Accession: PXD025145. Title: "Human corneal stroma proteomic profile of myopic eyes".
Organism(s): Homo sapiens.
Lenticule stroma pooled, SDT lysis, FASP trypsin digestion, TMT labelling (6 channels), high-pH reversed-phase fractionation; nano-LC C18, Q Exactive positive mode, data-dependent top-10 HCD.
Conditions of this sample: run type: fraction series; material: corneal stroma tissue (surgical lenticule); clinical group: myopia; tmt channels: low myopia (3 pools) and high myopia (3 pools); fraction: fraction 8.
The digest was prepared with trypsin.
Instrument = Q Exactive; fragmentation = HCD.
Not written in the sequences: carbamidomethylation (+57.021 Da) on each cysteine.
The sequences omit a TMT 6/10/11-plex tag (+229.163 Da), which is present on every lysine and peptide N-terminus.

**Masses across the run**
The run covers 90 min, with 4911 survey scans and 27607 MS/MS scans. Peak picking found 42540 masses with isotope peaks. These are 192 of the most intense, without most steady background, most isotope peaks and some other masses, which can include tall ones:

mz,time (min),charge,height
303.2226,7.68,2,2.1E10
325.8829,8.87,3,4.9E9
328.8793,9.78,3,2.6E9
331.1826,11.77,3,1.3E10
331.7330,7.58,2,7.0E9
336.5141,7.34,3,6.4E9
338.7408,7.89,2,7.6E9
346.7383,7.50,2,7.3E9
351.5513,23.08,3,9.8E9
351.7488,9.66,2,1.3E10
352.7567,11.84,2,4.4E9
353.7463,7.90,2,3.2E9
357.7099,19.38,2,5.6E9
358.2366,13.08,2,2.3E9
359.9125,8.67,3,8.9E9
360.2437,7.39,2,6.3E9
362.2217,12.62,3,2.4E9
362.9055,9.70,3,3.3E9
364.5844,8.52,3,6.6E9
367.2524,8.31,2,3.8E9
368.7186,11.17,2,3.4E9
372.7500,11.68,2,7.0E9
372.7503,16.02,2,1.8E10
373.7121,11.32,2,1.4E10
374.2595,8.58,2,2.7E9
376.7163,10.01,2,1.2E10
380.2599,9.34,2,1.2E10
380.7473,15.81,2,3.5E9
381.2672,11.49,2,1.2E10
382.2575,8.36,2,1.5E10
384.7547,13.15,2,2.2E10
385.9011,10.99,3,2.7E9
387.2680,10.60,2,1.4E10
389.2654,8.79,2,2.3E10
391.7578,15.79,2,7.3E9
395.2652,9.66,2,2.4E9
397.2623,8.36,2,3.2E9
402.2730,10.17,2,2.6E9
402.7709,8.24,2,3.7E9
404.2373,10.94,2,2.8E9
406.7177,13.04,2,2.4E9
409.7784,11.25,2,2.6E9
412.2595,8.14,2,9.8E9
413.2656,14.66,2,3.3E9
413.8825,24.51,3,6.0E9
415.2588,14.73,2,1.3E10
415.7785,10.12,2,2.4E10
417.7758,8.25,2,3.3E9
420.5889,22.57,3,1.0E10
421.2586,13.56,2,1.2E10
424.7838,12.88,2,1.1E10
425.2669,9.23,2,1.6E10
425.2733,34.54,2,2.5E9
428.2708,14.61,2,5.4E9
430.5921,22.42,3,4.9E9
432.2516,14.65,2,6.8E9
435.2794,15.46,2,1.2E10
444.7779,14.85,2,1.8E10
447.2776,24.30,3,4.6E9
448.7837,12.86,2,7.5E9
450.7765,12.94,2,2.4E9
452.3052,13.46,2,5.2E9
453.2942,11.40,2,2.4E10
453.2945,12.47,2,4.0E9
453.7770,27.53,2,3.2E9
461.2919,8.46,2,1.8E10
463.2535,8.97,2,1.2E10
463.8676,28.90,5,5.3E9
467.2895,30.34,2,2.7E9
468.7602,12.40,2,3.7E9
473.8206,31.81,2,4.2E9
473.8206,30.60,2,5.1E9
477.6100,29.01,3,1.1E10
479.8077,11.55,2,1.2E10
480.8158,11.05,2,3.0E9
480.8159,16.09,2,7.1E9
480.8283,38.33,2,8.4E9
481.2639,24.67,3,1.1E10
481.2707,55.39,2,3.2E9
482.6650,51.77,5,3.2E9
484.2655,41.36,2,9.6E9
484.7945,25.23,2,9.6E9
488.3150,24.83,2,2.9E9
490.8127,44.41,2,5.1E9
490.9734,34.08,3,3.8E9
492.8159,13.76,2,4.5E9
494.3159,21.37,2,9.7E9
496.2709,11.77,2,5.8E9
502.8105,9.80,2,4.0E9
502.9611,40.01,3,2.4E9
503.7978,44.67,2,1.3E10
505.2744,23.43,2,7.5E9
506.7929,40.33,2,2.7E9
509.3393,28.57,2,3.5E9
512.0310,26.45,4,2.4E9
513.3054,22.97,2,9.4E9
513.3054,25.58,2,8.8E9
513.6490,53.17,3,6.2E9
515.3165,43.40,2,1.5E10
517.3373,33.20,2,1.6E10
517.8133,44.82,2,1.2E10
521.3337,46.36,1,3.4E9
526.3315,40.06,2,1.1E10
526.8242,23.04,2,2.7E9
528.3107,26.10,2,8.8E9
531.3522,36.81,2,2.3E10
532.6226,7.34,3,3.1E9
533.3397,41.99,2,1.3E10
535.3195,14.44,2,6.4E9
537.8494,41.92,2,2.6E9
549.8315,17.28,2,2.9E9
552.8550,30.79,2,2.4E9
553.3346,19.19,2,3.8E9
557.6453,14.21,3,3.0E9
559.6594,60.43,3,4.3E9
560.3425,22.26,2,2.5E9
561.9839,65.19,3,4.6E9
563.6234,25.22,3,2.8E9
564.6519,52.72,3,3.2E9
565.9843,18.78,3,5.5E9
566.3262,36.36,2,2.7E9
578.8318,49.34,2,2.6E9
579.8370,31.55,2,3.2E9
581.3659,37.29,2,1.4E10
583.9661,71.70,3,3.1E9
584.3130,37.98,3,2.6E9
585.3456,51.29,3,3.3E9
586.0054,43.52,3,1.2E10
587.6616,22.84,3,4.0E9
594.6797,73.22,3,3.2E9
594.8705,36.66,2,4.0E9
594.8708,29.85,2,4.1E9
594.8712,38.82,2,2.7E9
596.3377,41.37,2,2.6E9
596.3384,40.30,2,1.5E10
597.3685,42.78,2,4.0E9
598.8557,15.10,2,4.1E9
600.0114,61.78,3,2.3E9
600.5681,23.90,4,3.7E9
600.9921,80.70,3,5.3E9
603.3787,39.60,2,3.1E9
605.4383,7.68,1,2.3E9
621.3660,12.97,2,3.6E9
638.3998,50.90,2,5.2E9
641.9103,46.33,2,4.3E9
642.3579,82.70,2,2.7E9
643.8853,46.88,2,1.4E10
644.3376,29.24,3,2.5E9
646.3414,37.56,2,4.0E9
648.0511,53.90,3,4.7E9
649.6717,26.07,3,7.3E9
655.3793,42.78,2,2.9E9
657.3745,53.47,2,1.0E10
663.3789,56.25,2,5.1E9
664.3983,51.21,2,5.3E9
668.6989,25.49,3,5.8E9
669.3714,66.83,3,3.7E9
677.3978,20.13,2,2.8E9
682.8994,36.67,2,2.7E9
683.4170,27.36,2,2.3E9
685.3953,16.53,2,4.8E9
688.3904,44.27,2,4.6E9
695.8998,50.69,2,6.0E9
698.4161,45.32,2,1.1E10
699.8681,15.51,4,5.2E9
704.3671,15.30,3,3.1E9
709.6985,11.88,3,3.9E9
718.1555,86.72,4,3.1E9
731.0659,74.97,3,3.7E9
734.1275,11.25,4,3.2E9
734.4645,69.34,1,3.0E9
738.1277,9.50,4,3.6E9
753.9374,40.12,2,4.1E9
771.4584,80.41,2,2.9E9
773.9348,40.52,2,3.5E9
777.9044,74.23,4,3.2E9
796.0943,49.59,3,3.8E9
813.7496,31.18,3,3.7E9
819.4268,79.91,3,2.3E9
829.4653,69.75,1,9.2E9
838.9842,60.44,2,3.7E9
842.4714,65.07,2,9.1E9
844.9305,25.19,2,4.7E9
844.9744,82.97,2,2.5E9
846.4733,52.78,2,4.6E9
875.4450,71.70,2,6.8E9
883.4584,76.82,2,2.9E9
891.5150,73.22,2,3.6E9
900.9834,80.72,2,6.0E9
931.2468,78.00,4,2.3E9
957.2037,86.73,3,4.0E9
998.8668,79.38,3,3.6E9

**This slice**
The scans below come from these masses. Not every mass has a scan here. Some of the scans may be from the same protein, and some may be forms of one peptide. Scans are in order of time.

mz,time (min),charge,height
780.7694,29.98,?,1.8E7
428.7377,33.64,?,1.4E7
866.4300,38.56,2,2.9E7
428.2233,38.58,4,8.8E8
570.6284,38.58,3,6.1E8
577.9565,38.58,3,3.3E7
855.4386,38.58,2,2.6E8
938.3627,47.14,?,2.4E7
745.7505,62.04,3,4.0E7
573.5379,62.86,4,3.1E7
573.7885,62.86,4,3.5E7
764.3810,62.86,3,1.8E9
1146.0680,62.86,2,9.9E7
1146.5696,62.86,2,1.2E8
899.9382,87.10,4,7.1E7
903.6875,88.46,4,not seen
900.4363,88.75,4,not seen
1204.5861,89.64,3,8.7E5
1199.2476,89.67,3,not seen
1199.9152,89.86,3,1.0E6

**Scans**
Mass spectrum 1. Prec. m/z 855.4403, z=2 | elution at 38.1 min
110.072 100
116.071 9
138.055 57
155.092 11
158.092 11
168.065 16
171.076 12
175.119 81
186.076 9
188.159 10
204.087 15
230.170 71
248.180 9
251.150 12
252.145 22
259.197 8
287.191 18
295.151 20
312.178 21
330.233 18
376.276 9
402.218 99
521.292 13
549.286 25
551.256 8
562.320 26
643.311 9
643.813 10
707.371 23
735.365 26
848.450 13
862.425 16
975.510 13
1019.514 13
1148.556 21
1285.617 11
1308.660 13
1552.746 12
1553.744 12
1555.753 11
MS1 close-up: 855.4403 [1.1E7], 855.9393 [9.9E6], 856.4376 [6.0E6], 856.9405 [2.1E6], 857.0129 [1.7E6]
Proposed peptide: GDFWLGNEHIHR (almost certain, 99%)
Source protein: Angiopoietin-related protein 7 (ANGPTL7, O43827)
Matched peaks: 110.072 -> immonium H, 158.092 -> y1-NH3, 175.119 -> y1, 230.170 -> intact tag, 251.150 -> internal HI, 259.197 -> a1, 287.191 -> b1, 295.151 -> y2-NH3, 312.178 -> y2, 402.218 -> b2, 521.292 -> a3, 549.286 -> b3, 562.320 -> y4, 643.311 -> b9^2+, 643.813 -> b9^2+ M+1, 707.371 -> a4, 735.365 -> b4, 848.450 -> b5, 862.425 -> y7, 975.510 -> y8, 1019.514 -> b7, 1148.556 -> b8, 1285.617 -> b9, 1308.660 -> y10

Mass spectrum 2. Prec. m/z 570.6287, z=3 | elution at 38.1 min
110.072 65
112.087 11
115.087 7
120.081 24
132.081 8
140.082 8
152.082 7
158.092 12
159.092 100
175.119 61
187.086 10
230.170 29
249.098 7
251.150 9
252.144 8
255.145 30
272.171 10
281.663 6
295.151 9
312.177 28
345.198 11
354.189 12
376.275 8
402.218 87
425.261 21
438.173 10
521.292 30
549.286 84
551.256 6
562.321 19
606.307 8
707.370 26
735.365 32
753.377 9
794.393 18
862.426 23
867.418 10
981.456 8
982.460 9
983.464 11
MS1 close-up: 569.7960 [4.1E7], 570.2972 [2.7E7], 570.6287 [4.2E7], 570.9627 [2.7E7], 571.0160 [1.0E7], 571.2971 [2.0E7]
The same neutral mass as scan 1, at another charge and at about the same time. Shared peaks include that scan's b2, b3, b4, y1, y2, y4 and y7.
Proposed peptide: GDFWLGNEHIHR (almost certain, 99%)
Source protein: Angiopoietin-related protein 7 (ANGPTL7, O43827)
Matched peaks: 110.072 -> immonium H, 112.087 -> immonium R-NH3, 120.081 -> immonium F, 158.092 -> y1-NH3, 159.092 -> immonium W, 175.119 -> y1, 230.170 -> intact tag, 251.150 -> internal HI, 281.663 -> y4^2+, 295.151 -> y2-NH3, 312.177 -> y2, 402.218 -> b2, 425.261 -> y3, 438.173 -> internal GNEH, 521.292 -> a3, 549.286 -> b3, 562.321 -> y4, 707.370 -> a4, 735.365 -> b4, 862.426 -> y7

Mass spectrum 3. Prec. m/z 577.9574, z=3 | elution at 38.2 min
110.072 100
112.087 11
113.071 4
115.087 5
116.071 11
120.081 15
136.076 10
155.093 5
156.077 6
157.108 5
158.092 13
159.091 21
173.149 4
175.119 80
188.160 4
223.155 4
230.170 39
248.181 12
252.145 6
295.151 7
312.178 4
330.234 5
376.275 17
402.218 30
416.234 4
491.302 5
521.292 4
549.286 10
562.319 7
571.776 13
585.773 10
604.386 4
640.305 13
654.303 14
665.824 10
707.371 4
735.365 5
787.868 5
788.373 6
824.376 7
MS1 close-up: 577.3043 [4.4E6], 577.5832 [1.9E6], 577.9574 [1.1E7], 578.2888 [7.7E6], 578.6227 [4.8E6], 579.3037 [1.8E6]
Relative to scan 1, this peptide measures about 21.98 Da heavier. Shared peaks include scan 1's b2, b3, b4, y1, y2 and y4. Shifted by that mass, divided by the ion's charge: scan 1's b9^2+ to 654.303.
Proposed peptide: GDFWLGNEHIHR + a sodium ion in place of a proton (+21.982 Da) (site open) (highly likely, 90%)
Source protein: Angiopoietin-related protein 7 (ANGPTL7, O43827)
Matched peaks: 110.072 -> immonium H, 112.087 -> immonium R-NH3, 120.081 -> immonium F, 157.108 -> y1-H2O, 158.092 -> y1-NH3, 159.091 -> immonium W, 175.119 -> y1, 230.170 -> intact tag, 295.151 -> y2-NH3, 312.178 -> y2, 402.218 -> b2, 521.292 -> a3, 549.286 -> b3, 562.319 -> y4, 654.303 -> b9^2+, 665.824 -> y10^2+, 707.371 -> a4, 735.365 -> b4

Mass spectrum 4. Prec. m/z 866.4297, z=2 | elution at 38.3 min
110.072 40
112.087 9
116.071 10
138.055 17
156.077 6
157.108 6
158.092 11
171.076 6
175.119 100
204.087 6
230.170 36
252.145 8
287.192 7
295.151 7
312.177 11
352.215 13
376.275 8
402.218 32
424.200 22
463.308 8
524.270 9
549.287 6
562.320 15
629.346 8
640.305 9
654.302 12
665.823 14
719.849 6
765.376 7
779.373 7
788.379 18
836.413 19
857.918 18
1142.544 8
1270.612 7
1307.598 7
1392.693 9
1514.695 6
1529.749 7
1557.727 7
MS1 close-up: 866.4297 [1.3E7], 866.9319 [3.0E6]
The same neutral mass as scan 3, in a different charge state and at about the same time. Shared peaks include that scan's b2, b3, b9^2+, y1, y2, y4 and y10^2+.
Proposed peptide: GDFWLGNEHIHR with a sodium ion in place of a proton (+21.982 Da) (unlocalised) (highly likely, 90%)
Source protein: Angiopoietin-related protein 7 (ANGPTL7, O43827)
Matched peaks: 110.072 -> immonium H, 112.087 -> immonium R-NH3, 157.108 -> y1-H2O, 158.092 -> y1-NH3, 175.119 -> y1, 230.170 -> intact tag, 287.192 -> b1, 295.151 -> y2-NH3, 312.177 -> y2, 402.218 -> b2, 549.287 -> b3, 562.320 -> y4, 654.302 -> b9^2+, 665.823 -> y10^2+, 779.373 -> b11^2+, 857.918 -> p-NH3^2+, 1307.598 -> b9, 1529.749 -> a11, 1557.727 -> b11

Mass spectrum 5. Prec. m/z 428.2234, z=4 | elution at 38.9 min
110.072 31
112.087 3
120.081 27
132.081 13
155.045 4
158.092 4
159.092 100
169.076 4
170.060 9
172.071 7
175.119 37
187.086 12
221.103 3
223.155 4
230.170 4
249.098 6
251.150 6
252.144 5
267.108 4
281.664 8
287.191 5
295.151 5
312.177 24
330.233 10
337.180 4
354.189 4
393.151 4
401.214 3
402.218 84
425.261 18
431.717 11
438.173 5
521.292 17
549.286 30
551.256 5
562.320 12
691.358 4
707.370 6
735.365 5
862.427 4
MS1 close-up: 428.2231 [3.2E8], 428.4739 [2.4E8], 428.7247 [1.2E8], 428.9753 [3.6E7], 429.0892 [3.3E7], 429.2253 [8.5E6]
Same neutral mass as scan 2, at another charge. The peaks in common include that scan's b3, b4, y1, y2, y3, y4, y4^2+ and y7.
Proposed peptide: GDFWLGNEHIHR (almost certain, 99%)
Source protein: Angiopoietin-related protein 7 (ANGPTL7, O43827)
Matched peaks: 110.072 -> immonium H, 112.087 -> immonium R-NH3, 120.081 -> immonium F, 158.092 -> y1-NH3, 159.092 -> immonium W, 172.071 -> internal GN, 175.119 -> y1, 223.155 -> internal HI-CO, 230.170 -> intact tag, 249.098 -> internal EH-H2O, 251.150 -> internal HI, 267.108 -> internal EH, 281.664 -> y4^2+, 287.191 -> b1, 295.151 -> y2-NH3, 312.177 -> y2, 337.180 -> y5-H2O^2+, 402.218 -> b2, 425.261 -> y3, 431.717 -> y7^2+, 438.173 -> internal GNEH, 521.292 -> a3, 549.286 -> b3, 562.320 -> y4, 691.358 -> y5, 707.370 -> a4, 735.365 -> b4, 862.427 -> y7

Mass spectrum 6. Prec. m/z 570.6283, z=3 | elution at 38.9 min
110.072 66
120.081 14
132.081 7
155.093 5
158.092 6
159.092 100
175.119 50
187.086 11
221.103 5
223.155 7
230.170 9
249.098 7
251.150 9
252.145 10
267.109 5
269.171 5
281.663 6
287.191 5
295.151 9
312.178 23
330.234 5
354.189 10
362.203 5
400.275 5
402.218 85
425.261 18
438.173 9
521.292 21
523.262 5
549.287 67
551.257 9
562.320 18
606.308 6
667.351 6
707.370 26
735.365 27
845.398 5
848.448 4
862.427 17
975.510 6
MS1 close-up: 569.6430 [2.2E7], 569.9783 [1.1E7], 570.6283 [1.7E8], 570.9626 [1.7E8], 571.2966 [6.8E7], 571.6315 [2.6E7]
Same precursor as scan 2. Recurring here: that scan's b3, b4, y1, y2, y3, y4, y4^2+ and y7.
Proposed peptide: GDFWLGNEHIHR (almost certain, 99%)
Source protein: Angiopoietin-related protein 7 (ANGPTL7, O43827)
Matched peaks: 110.072 -> immonium H, 120.081 -> immonium F, 158.092 -> y1-NH3, 159.092 -> immonium W, 175.119 -> y1, 223.155 -> internal HI-CO, 230.170 -> intact tag, 249.098 -> internal EH-H2O, 251.150 -> internal HI, 267.109 -> internal EH, 281.663 -> y4^2+, 287.191 -> b1, 295.151 -> y2-NH3, 312.178 -> y2, 402.218 -> b2, 425.261 -> y3, 438.173 -> internal GNEH, 521.292 -> a3, 549.287 -> b3, 562.320 -> y4, 707.370 -> a4, 735.365 -> b4, 845.398 -> y7-NH3, 848.448 -> b5, 862.427 -> y7, 975.510 -> y8

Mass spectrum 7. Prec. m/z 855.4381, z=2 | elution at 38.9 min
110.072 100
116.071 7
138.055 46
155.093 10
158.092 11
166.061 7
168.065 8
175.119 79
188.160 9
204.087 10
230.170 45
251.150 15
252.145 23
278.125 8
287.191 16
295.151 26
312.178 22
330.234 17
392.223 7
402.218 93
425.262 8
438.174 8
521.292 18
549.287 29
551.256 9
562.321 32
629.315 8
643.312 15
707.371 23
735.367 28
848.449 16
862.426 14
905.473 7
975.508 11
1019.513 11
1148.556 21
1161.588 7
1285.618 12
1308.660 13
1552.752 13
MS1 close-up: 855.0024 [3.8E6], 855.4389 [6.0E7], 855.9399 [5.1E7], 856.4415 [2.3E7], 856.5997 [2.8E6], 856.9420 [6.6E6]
The same neutral mass as scan 6, in a different charge state and at about the same time. Shared peaks include that scan's b4, b5, y1, y2, y3, y4, y7 and y8.
Proposed peptide: GDFWLGNEHIHR (almost certain, 99%)
Source protein: Angiopoietin-related protein 7 (ANGPTL7, O43827)
Matched peaks: 110.072 -> immonium H, 158.092 -> y1-NH3, 175.119 -> y1, 230.170 -> intact tag, 251.150 -> internal HI, 287.191 -> b1, 295.151 -> y2-NH3, 312.178 -> y2, 402.218 -> b2, 425.262 -> y3, 438.174 -> internal GNEH, 521.292 -> a3, 549.287 -> b3, 562.321 -> y4, 643.312 -> b9^2+, 707.371 -> a4, 735.367 -> b4, 848.449 -> b5, 862.426 -> y7, 905.473 -> b6, 975.508 -> y8, 1019.513 -> b7, 1148.556 -> b8, 1161.588 -> y9, 1285.618 -> b9, 1308.660 -> y10

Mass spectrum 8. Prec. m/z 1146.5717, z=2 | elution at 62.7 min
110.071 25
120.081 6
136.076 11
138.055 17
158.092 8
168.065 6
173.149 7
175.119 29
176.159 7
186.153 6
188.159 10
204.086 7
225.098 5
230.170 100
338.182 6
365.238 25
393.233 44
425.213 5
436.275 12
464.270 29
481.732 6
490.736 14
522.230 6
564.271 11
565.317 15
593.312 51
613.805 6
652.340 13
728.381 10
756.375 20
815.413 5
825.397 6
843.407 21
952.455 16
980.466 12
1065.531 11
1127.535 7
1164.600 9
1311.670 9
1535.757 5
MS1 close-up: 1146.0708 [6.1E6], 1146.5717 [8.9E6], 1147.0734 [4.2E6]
Proposed peptide: YAEYSHFVLGNELNSYR isolated at M+1 (almost certain, 99%)
Source protein: Angiopoietin-related protein 7 (ANGPTL7, O43827)
Matched peaks: 110.071 -> immonium H, 120.081 -> immonium F, 136.076 -> immonium Y, 158.092 -> y1-NH3, 175.119 -> y1, 225.098 -> internal SH, 230.170 -> intact tag, 338.182 -> y2, 365.238 -> a1, 393.233 -> b1, 425.213 -> y3, 436.275 -> a2, 464.270 -> b2, 522.230 -> y4-NH3, 565.317 -> a3, 593.312 -> b3, 613.805 -> b8^2+, 652.340 -> y5, 728.381 -> a4, 756.375 -> b4, 815.413 -> a5, 825.397 -> b5-H2O, 843.407 -> b5, 952.455 -> y8, 980.466 -> b6, 1065.531 -> y9, 1127.535 -> b7, 1164.600 -> y10, 1311.670 -> y11, 1535.757 -> y13

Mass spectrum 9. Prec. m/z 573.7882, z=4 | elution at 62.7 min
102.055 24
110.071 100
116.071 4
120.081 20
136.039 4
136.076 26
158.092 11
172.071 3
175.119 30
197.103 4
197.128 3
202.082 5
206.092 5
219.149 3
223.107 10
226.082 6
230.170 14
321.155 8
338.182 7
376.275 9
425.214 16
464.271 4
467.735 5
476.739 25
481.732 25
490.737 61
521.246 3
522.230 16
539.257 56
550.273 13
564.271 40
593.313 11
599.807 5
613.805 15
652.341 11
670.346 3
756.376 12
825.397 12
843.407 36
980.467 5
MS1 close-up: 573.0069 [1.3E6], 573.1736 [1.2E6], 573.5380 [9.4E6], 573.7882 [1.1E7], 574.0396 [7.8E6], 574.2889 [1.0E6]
Proposed peptide: YAEYSHFVLGNELNSYR isolated at M+1 (almost certain, 99%)
Source protein: Angiopoietin-related protein 7 (ANGPTL7, O43827)
Matched peaks: 102.055 -> immonium E, 110.071 -> immonium H, 120.081 -> immonium F, 136.076 -> immonium Y, 158.092 -> y1-NH3, 172.071 -> internal GN, 175.119 -> y1, 202.082 -> internal NS, 230.170 -> intact tag, 321.155 -> y2-NH3, 338.182 -> y2, 425.214 -> y3, 464.271 -> b2, 481.732 -> b6-H2O^2+, 490.737 -> b6^2+, 521.246 -> y4-H2O, 522.230 -> y4-NH3, 539.257 -> y4, 564.271 -> b7^2+, 593.313 -> b3, 613.805 -> b8^2+, 652.341 -> y5, 670.346 -> b9^2+, 756.376 -> b4, 825.397 -> b5-H2O, 843.407 -> b5, 980.467 -> b6

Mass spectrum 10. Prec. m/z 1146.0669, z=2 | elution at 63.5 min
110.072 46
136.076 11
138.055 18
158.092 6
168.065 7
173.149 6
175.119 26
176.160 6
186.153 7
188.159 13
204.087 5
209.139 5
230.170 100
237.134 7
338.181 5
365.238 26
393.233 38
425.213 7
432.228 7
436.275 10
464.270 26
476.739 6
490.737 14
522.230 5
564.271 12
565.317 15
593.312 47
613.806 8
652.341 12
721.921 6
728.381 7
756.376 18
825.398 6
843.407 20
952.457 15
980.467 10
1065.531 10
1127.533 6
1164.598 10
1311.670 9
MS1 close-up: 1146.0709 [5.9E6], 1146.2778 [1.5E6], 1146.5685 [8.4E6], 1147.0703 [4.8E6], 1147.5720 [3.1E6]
Proposed peptide: YAEYSHFVLGNELNSYR (almost certain, 99%)
Source protein: Angiopoietin-related protein 7 (ANGPTL7, O43827)
Matched peaks: 110.072 -> immonium H, 136.076 -> immonium Y, 158.092 -> y1-NH3, 175.119 -> y1, 230.170 -> intact tag, 338.181 -> y2, 365.238 -> a1, 393.233 -> b1, 425.213 -> y3, 436.275 -> a2, 464.270 -> b2, 522.230 -> y4-NH3, 565.317 -> a3, 593.312 -> b3, 613.806 -> b8^2+, 652.341 -> y5, 728.381 -> a4, 756.376 -> b4, 825.398 -> b5-H2O, 843.407 -> b5, 980.467 -> b6, 1065.531 -> y9, 1127.533 -> b7, 1164.598 -> y10, 1311.670 -> y11

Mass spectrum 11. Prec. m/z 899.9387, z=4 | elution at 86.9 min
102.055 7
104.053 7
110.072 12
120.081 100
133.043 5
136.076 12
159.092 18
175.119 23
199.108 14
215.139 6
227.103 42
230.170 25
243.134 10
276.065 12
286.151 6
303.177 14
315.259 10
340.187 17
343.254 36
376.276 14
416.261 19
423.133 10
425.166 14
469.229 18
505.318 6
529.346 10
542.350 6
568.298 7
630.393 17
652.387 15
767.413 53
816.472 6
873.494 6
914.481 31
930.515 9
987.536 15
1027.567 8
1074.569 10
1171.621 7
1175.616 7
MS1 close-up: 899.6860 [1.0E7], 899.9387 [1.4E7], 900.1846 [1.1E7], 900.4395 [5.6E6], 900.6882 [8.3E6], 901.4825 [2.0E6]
Proposed peptide: LPPDDFLGSPELEVFCDMETSGGGWTIIQR isolated at M+1 (almost certain, 99%)
Source protein: Angiopoietin-related protein 7 (ANGPTL7, O43827)
Matched peaks: 102.055 -> immonium E, 104.053 -> immonium M, 120.081 -> immonium F, 133.043 -> immonium C(cam), 159.092 -> immonium W, 175.119 -> y1, 199.108 -> internal PE-CO, 215.139 -> internal TI, 227.103 -> internal PE, 230.170 -> intact tag, 243.134 -> internal EL, 276.065 -> internal CD, 286.151 -> y2-NH3, 303.177 -> y2, 315.259 -> a1, 340.187 -> internal PEL, 343.254 -> b1, 416.261 -> y3, 423.133 -> internal FCD, 425.166 -> internal PPDD, 469.229 -> internal PELE, 529.346 -> y4, 568.298 -> internal PELEV, 630.393 -> y5, 652.387 -> b4, 767.413 -> b5, 816.472 -> y6, 873.494 -> y7, 914.481 -> b6, 930.515 -> y8, 987.536 -> y9, 1027.567 -> b7, 1074.569 -> y10, 1171.621 -> b9, 1175.616 -> y11

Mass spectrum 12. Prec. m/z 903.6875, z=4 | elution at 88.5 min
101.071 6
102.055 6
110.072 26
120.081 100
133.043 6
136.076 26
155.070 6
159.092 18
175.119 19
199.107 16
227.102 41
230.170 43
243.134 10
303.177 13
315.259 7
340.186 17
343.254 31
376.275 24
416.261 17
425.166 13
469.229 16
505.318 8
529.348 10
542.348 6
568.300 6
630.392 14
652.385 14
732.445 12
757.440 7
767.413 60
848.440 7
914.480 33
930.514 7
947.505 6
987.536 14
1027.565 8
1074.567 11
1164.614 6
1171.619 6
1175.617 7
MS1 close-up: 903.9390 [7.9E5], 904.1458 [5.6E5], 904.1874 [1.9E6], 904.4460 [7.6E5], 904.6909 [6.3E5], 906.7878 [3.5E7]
Proposed peptide: LPPDDFLGSPELEVFCDM(ox)ETSGGGWTIIQR (almost certain, 99%)
Source protein: Angiopoietin-related protein 7 (ANGPTL7, O43827)
Matched peaks: 101.071 -> immonium Q, 102.055 -> immonium E, 120.081 -> immonium F, 133.043 -> immonium C(cam), 159.092 -> immonium W, 175.119 -> y1, 199.107 -> internal PE-CO, 227.102 -> internal PE, 230.170 -> intact tag, 243.134 -> internal EL, 303.177 -> y2, 315.259 -> a1, 340.186 -> internal PEL, 343.254 -> b1, 416.261 -> y3, 425.166 -> internal PPDD, 469.229 -> internal PELE, 529.348 -> y4, 568.300 -> internal PELEV, 630.392 -> y5, 652.385 -> b4, 767.413 -> b5, 914.480 -> b6, 930.514 -> y8, 987.536 -> y9, 1027.565 -> b7, 1074.567 -> y10, 1171.619 -> b9, 1175.617 -> y11

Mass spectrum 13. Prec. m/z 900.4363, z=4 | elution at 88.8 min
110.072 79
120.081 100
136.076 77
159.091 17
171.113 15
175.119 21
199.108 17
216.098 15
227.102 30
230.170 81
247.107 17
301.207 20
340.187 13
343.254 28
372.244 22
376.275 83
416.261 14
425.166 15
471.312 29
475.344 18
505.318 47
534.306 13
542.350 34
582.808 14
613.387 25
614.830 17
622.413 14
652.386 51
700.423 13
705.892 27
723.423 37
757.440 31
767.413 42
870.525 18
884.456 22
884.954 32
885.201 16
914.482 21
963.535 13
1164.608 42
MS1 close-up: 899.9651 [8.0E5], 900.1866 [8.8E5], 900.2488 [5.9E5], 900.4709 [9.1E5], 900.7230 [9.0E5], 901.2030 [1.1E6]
Proposed peptide: LPPDDFLGSPELEVFCDMETSGGGWTIIQR isolated at M+3 (about even, 55%)
Source protein: Angiopoietin-related protein 7 (ANGPTL7, O43827), if the peptide is right
Matched peaks: 120.081 -> immonium F, 159.091 -> immonium W, 175.119 -> y1, 230.170 -> intact tag, 340.187 -> internal PEL, 343.254 -> b1, 416.261 -> y3, 425.166 -> internal PPDD, 652.386 -> b4, 767.413 -> b5, 914.482 -> b6

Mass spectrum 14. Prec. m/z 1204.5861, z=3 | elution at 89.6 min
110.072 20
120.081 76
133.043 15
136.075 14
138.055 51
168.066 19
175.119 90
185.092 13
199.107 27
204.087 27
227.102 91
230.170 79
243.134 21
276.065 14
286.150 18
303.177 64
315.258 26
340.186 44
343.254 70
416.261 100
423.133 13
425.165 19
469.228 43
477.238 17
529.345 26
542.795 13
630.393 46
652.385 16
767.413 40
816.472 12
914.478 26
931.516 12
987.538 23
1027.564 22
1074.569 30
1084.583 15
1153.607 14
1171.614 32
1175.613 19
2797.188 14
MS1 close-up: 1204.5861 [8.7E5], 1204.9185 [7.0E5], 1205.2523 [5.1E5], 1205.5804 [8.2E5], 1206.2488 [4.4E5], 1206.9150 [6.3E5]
Same neutral mass as scan 12, at another charge. The peaks in common include scan 12's y1, y2, y3, y4, y5, y9, y10 and y11.
Proposed peptide: LPPDDFLGSPELEVFCDM(ox)ETSGGGWTIIQR (highly likely, 90%)
Source protein: Angiopoietin-related protein 7 (ANGPTL7, O43827)
Matched peaks: 120.081 -> immonium F, 133.043 -> immonium C(cam), 175.119 -> y1, 185.092 -> internal SP, 199.107 -> internal PE-CO, 227.102 -> internal PE, 230.170 -> intact tag, 243.134 -> internal EL, 276.065 -> internal CD, 286.150 -> y2-NH3, 303.177 -> y2, 315.258 -> a1, 340.186 -> internal PEL, 343.254 -> b1, 416.261 -> y3, 423.133 -> internal FCD, 425.165 -> internal PPDD, 469.228 -> internal PELE, 529.345 -> y4, 630.393 -> y5, 652.385 -> b4, 767.413 -> b5, 816.472 -> y6, 914.478 -> b6, 987.538 -> y9, 1027.564 -> b7, 1074.569 -> y10, 1084.583 -> b8, 1153.607 -> b9-H2O, 1171.614 -> b9, 1175.613 -> y11

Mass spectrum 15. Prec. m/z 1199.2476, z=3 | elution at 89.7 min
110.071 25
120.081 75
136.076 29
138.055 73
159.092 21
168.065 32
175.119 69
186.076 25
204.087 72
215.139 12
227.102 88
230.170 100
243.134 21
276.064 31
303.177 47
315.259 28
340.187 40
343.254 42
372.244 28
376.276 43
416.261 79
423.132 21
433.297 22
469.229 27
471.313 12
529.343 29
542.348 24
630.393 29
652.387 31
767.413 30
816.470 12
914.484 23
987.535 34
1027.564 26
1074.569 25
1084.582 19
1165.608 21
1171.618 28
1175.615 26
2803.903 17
Relative to scan 12, this peptide measures about 16.00 Da lighter. Shared peaks include that scan's y1, y2, y3, y4, y5, y9, y10 and y11.
Proposed peptide: LPPDDFLGSPELEVFCDMETSGGGWTIIQR (almost certain, 99%)
Source protein: Angiopoietin-related protein 7 (ANGPTL7, O43827)
Matched peaks: 120.081 -> immonium F, 159.092 -> immonium W, 175.119 -> y1, 215.139 -> internal TI, 227.102 -> internal PE, 230.170 -> intact tag, 243.134 -> internal EL, 276.064 -> internal CD, 303.177 -> y2, 315.259 -> a1, 340.187 -> internal PEL, 343.254 -> b1, 416.261 -> y3, 423.132 -> internal FCD, 469.229 -> internal PELE, 529.343 -> y4, 630.393 -> y5, 652.387 -> b4, 767.413 -> b5, 816.470 -> y6, 914.484 -> b6, 987.535 -> y9, 1027.564 -> b7, 1074.569 -> y10, 1084.582 -> b8, 1171.618 -> b9, 1175.615 -> y11

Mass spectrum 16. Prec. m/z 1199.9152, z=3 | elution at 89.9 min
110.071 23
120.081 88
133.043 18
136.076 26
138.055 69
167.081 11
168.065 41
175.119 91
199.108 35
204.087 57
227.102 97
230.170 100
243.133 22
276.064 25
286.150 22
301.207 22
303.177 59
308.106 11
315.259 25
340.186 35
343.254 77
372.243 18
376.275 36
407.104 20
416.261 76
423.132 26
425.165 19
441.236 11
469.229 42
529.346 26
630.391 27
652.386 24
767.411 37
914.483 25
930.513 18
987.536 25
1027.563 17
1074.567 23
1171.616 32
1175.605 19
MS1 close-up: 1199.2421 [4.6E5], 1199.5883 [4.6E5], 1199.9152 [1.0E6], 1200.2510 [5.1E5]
Proposed peptide: LPPDDFLGSPELEVFCDMETSGGGWTIIQR isolated at M+2 (almost certain, 99%)
Source protein: Angiopoietin-related protein 7 (ANGPTL7, O43827)
Matched peaks: 120.081 -> immonium F, 133.043 -> immonium C(cam), 175.119 -> y1, 199.108 -> internal PE-CO, 227.102 -> internal PE, 230.170 -> intact tag, 243.133 -> internal EL, 276.064 -> internal CD, 286.150 -> y2-NH3, 303.177 -> y2, 308.106 -> internal FC, 315.259 -> a1, 340.186 -> internal PEL, 343.254 -> b1, 407.104 -> internal CDM, 416.261 -> y3, 423.132 -> internal FCD, 425.165 -> internal PPDD, 469.229 -> internal PELE, 529.346 -> y4, 630.391 -> y5, 652.386 -> b4, 767.411 -> b5, 914.483 -> b6, 930.513 -> y8, 987.536 -> y9, 1027.563 -> b7, 1074.567 -> y10, 1171.616 -> b9, 1175.605 -> y11

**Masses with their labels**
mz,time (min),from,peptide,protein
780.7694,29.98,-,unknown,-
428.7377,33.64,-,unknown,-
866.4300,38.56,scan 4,"GDFWLGNEHIHR plus a sodium ion in place of a proton (+21.982 Da), site not determined",ANGPTL7
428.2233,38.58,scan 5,GDFWLGNEHIHR,ANGPTL7
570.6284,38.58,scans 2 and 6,GDFWLGNEHIHR,ANGPTL7
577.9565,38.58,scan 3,GDFWLGNEHIHR with a sodium ion in place of a proton (+21.982 Da); the site is not settled,ANGPTL7
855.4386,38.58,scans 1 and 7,GDFWLGNEHIHR,ANGPTL7
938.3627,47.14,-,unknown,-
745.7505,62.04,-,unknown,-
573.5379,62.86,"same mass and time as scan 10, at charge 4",YAEYSHFVLGNELNSYR,ANGPTL7
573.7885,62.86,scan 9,YAEYSHFVLGNELNSYR isolated at M+1,ANGPTL7
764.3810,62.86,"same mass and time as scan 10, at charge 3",YAEYSHFVLGNELNSYR,ANGPTL7
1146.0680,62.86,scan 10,YAEYSHFVLGNELNSYR,ANGPTL7
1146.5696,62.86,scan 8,YAEYSHFVLGNELNSYR isolated at M+1,ANGPTL7
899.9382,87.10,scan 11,LPPDDFLGSPELEVFCDMETSGGGWTIIQR isolated at M+1,ANGPTL7
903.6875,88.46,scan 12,LPPDDFLGSPELEVFCDM(ox)ETSGGGWTIIQR,ANGPTL7
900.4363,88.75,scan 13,LPPDDFLGSPELEVFCDMETSGGGWTIIQR isolated at M+3 (uncertain),"ANGPTL7, if the peptide is right"
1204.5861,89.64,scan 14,LPPDDFLGSPELEVFCDM(ox)ETSGGGWTIIQR,ANGPTL7
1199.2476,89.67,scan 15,LPPDDFLGSPELEVFCDMETSGGGWTIIQR,ANGPTL7
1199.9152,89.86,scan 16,LPPDDFLGSPELEVFCDMETSGGGWTIIQR isolated at M+2,ANGPTL7

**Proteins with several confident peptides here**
- Scans 1, 2, 3, 4, 5, 6, 7, 8, 9, 10, 11, 12, 14, 15 and 16: 3 peptides of Angiopoietin-related protein 7 (ANGPTL7, O43827). These scans cover residues 147-176, 200-211 and 232-248 of its 346 residues. Scan 13 may belong here too.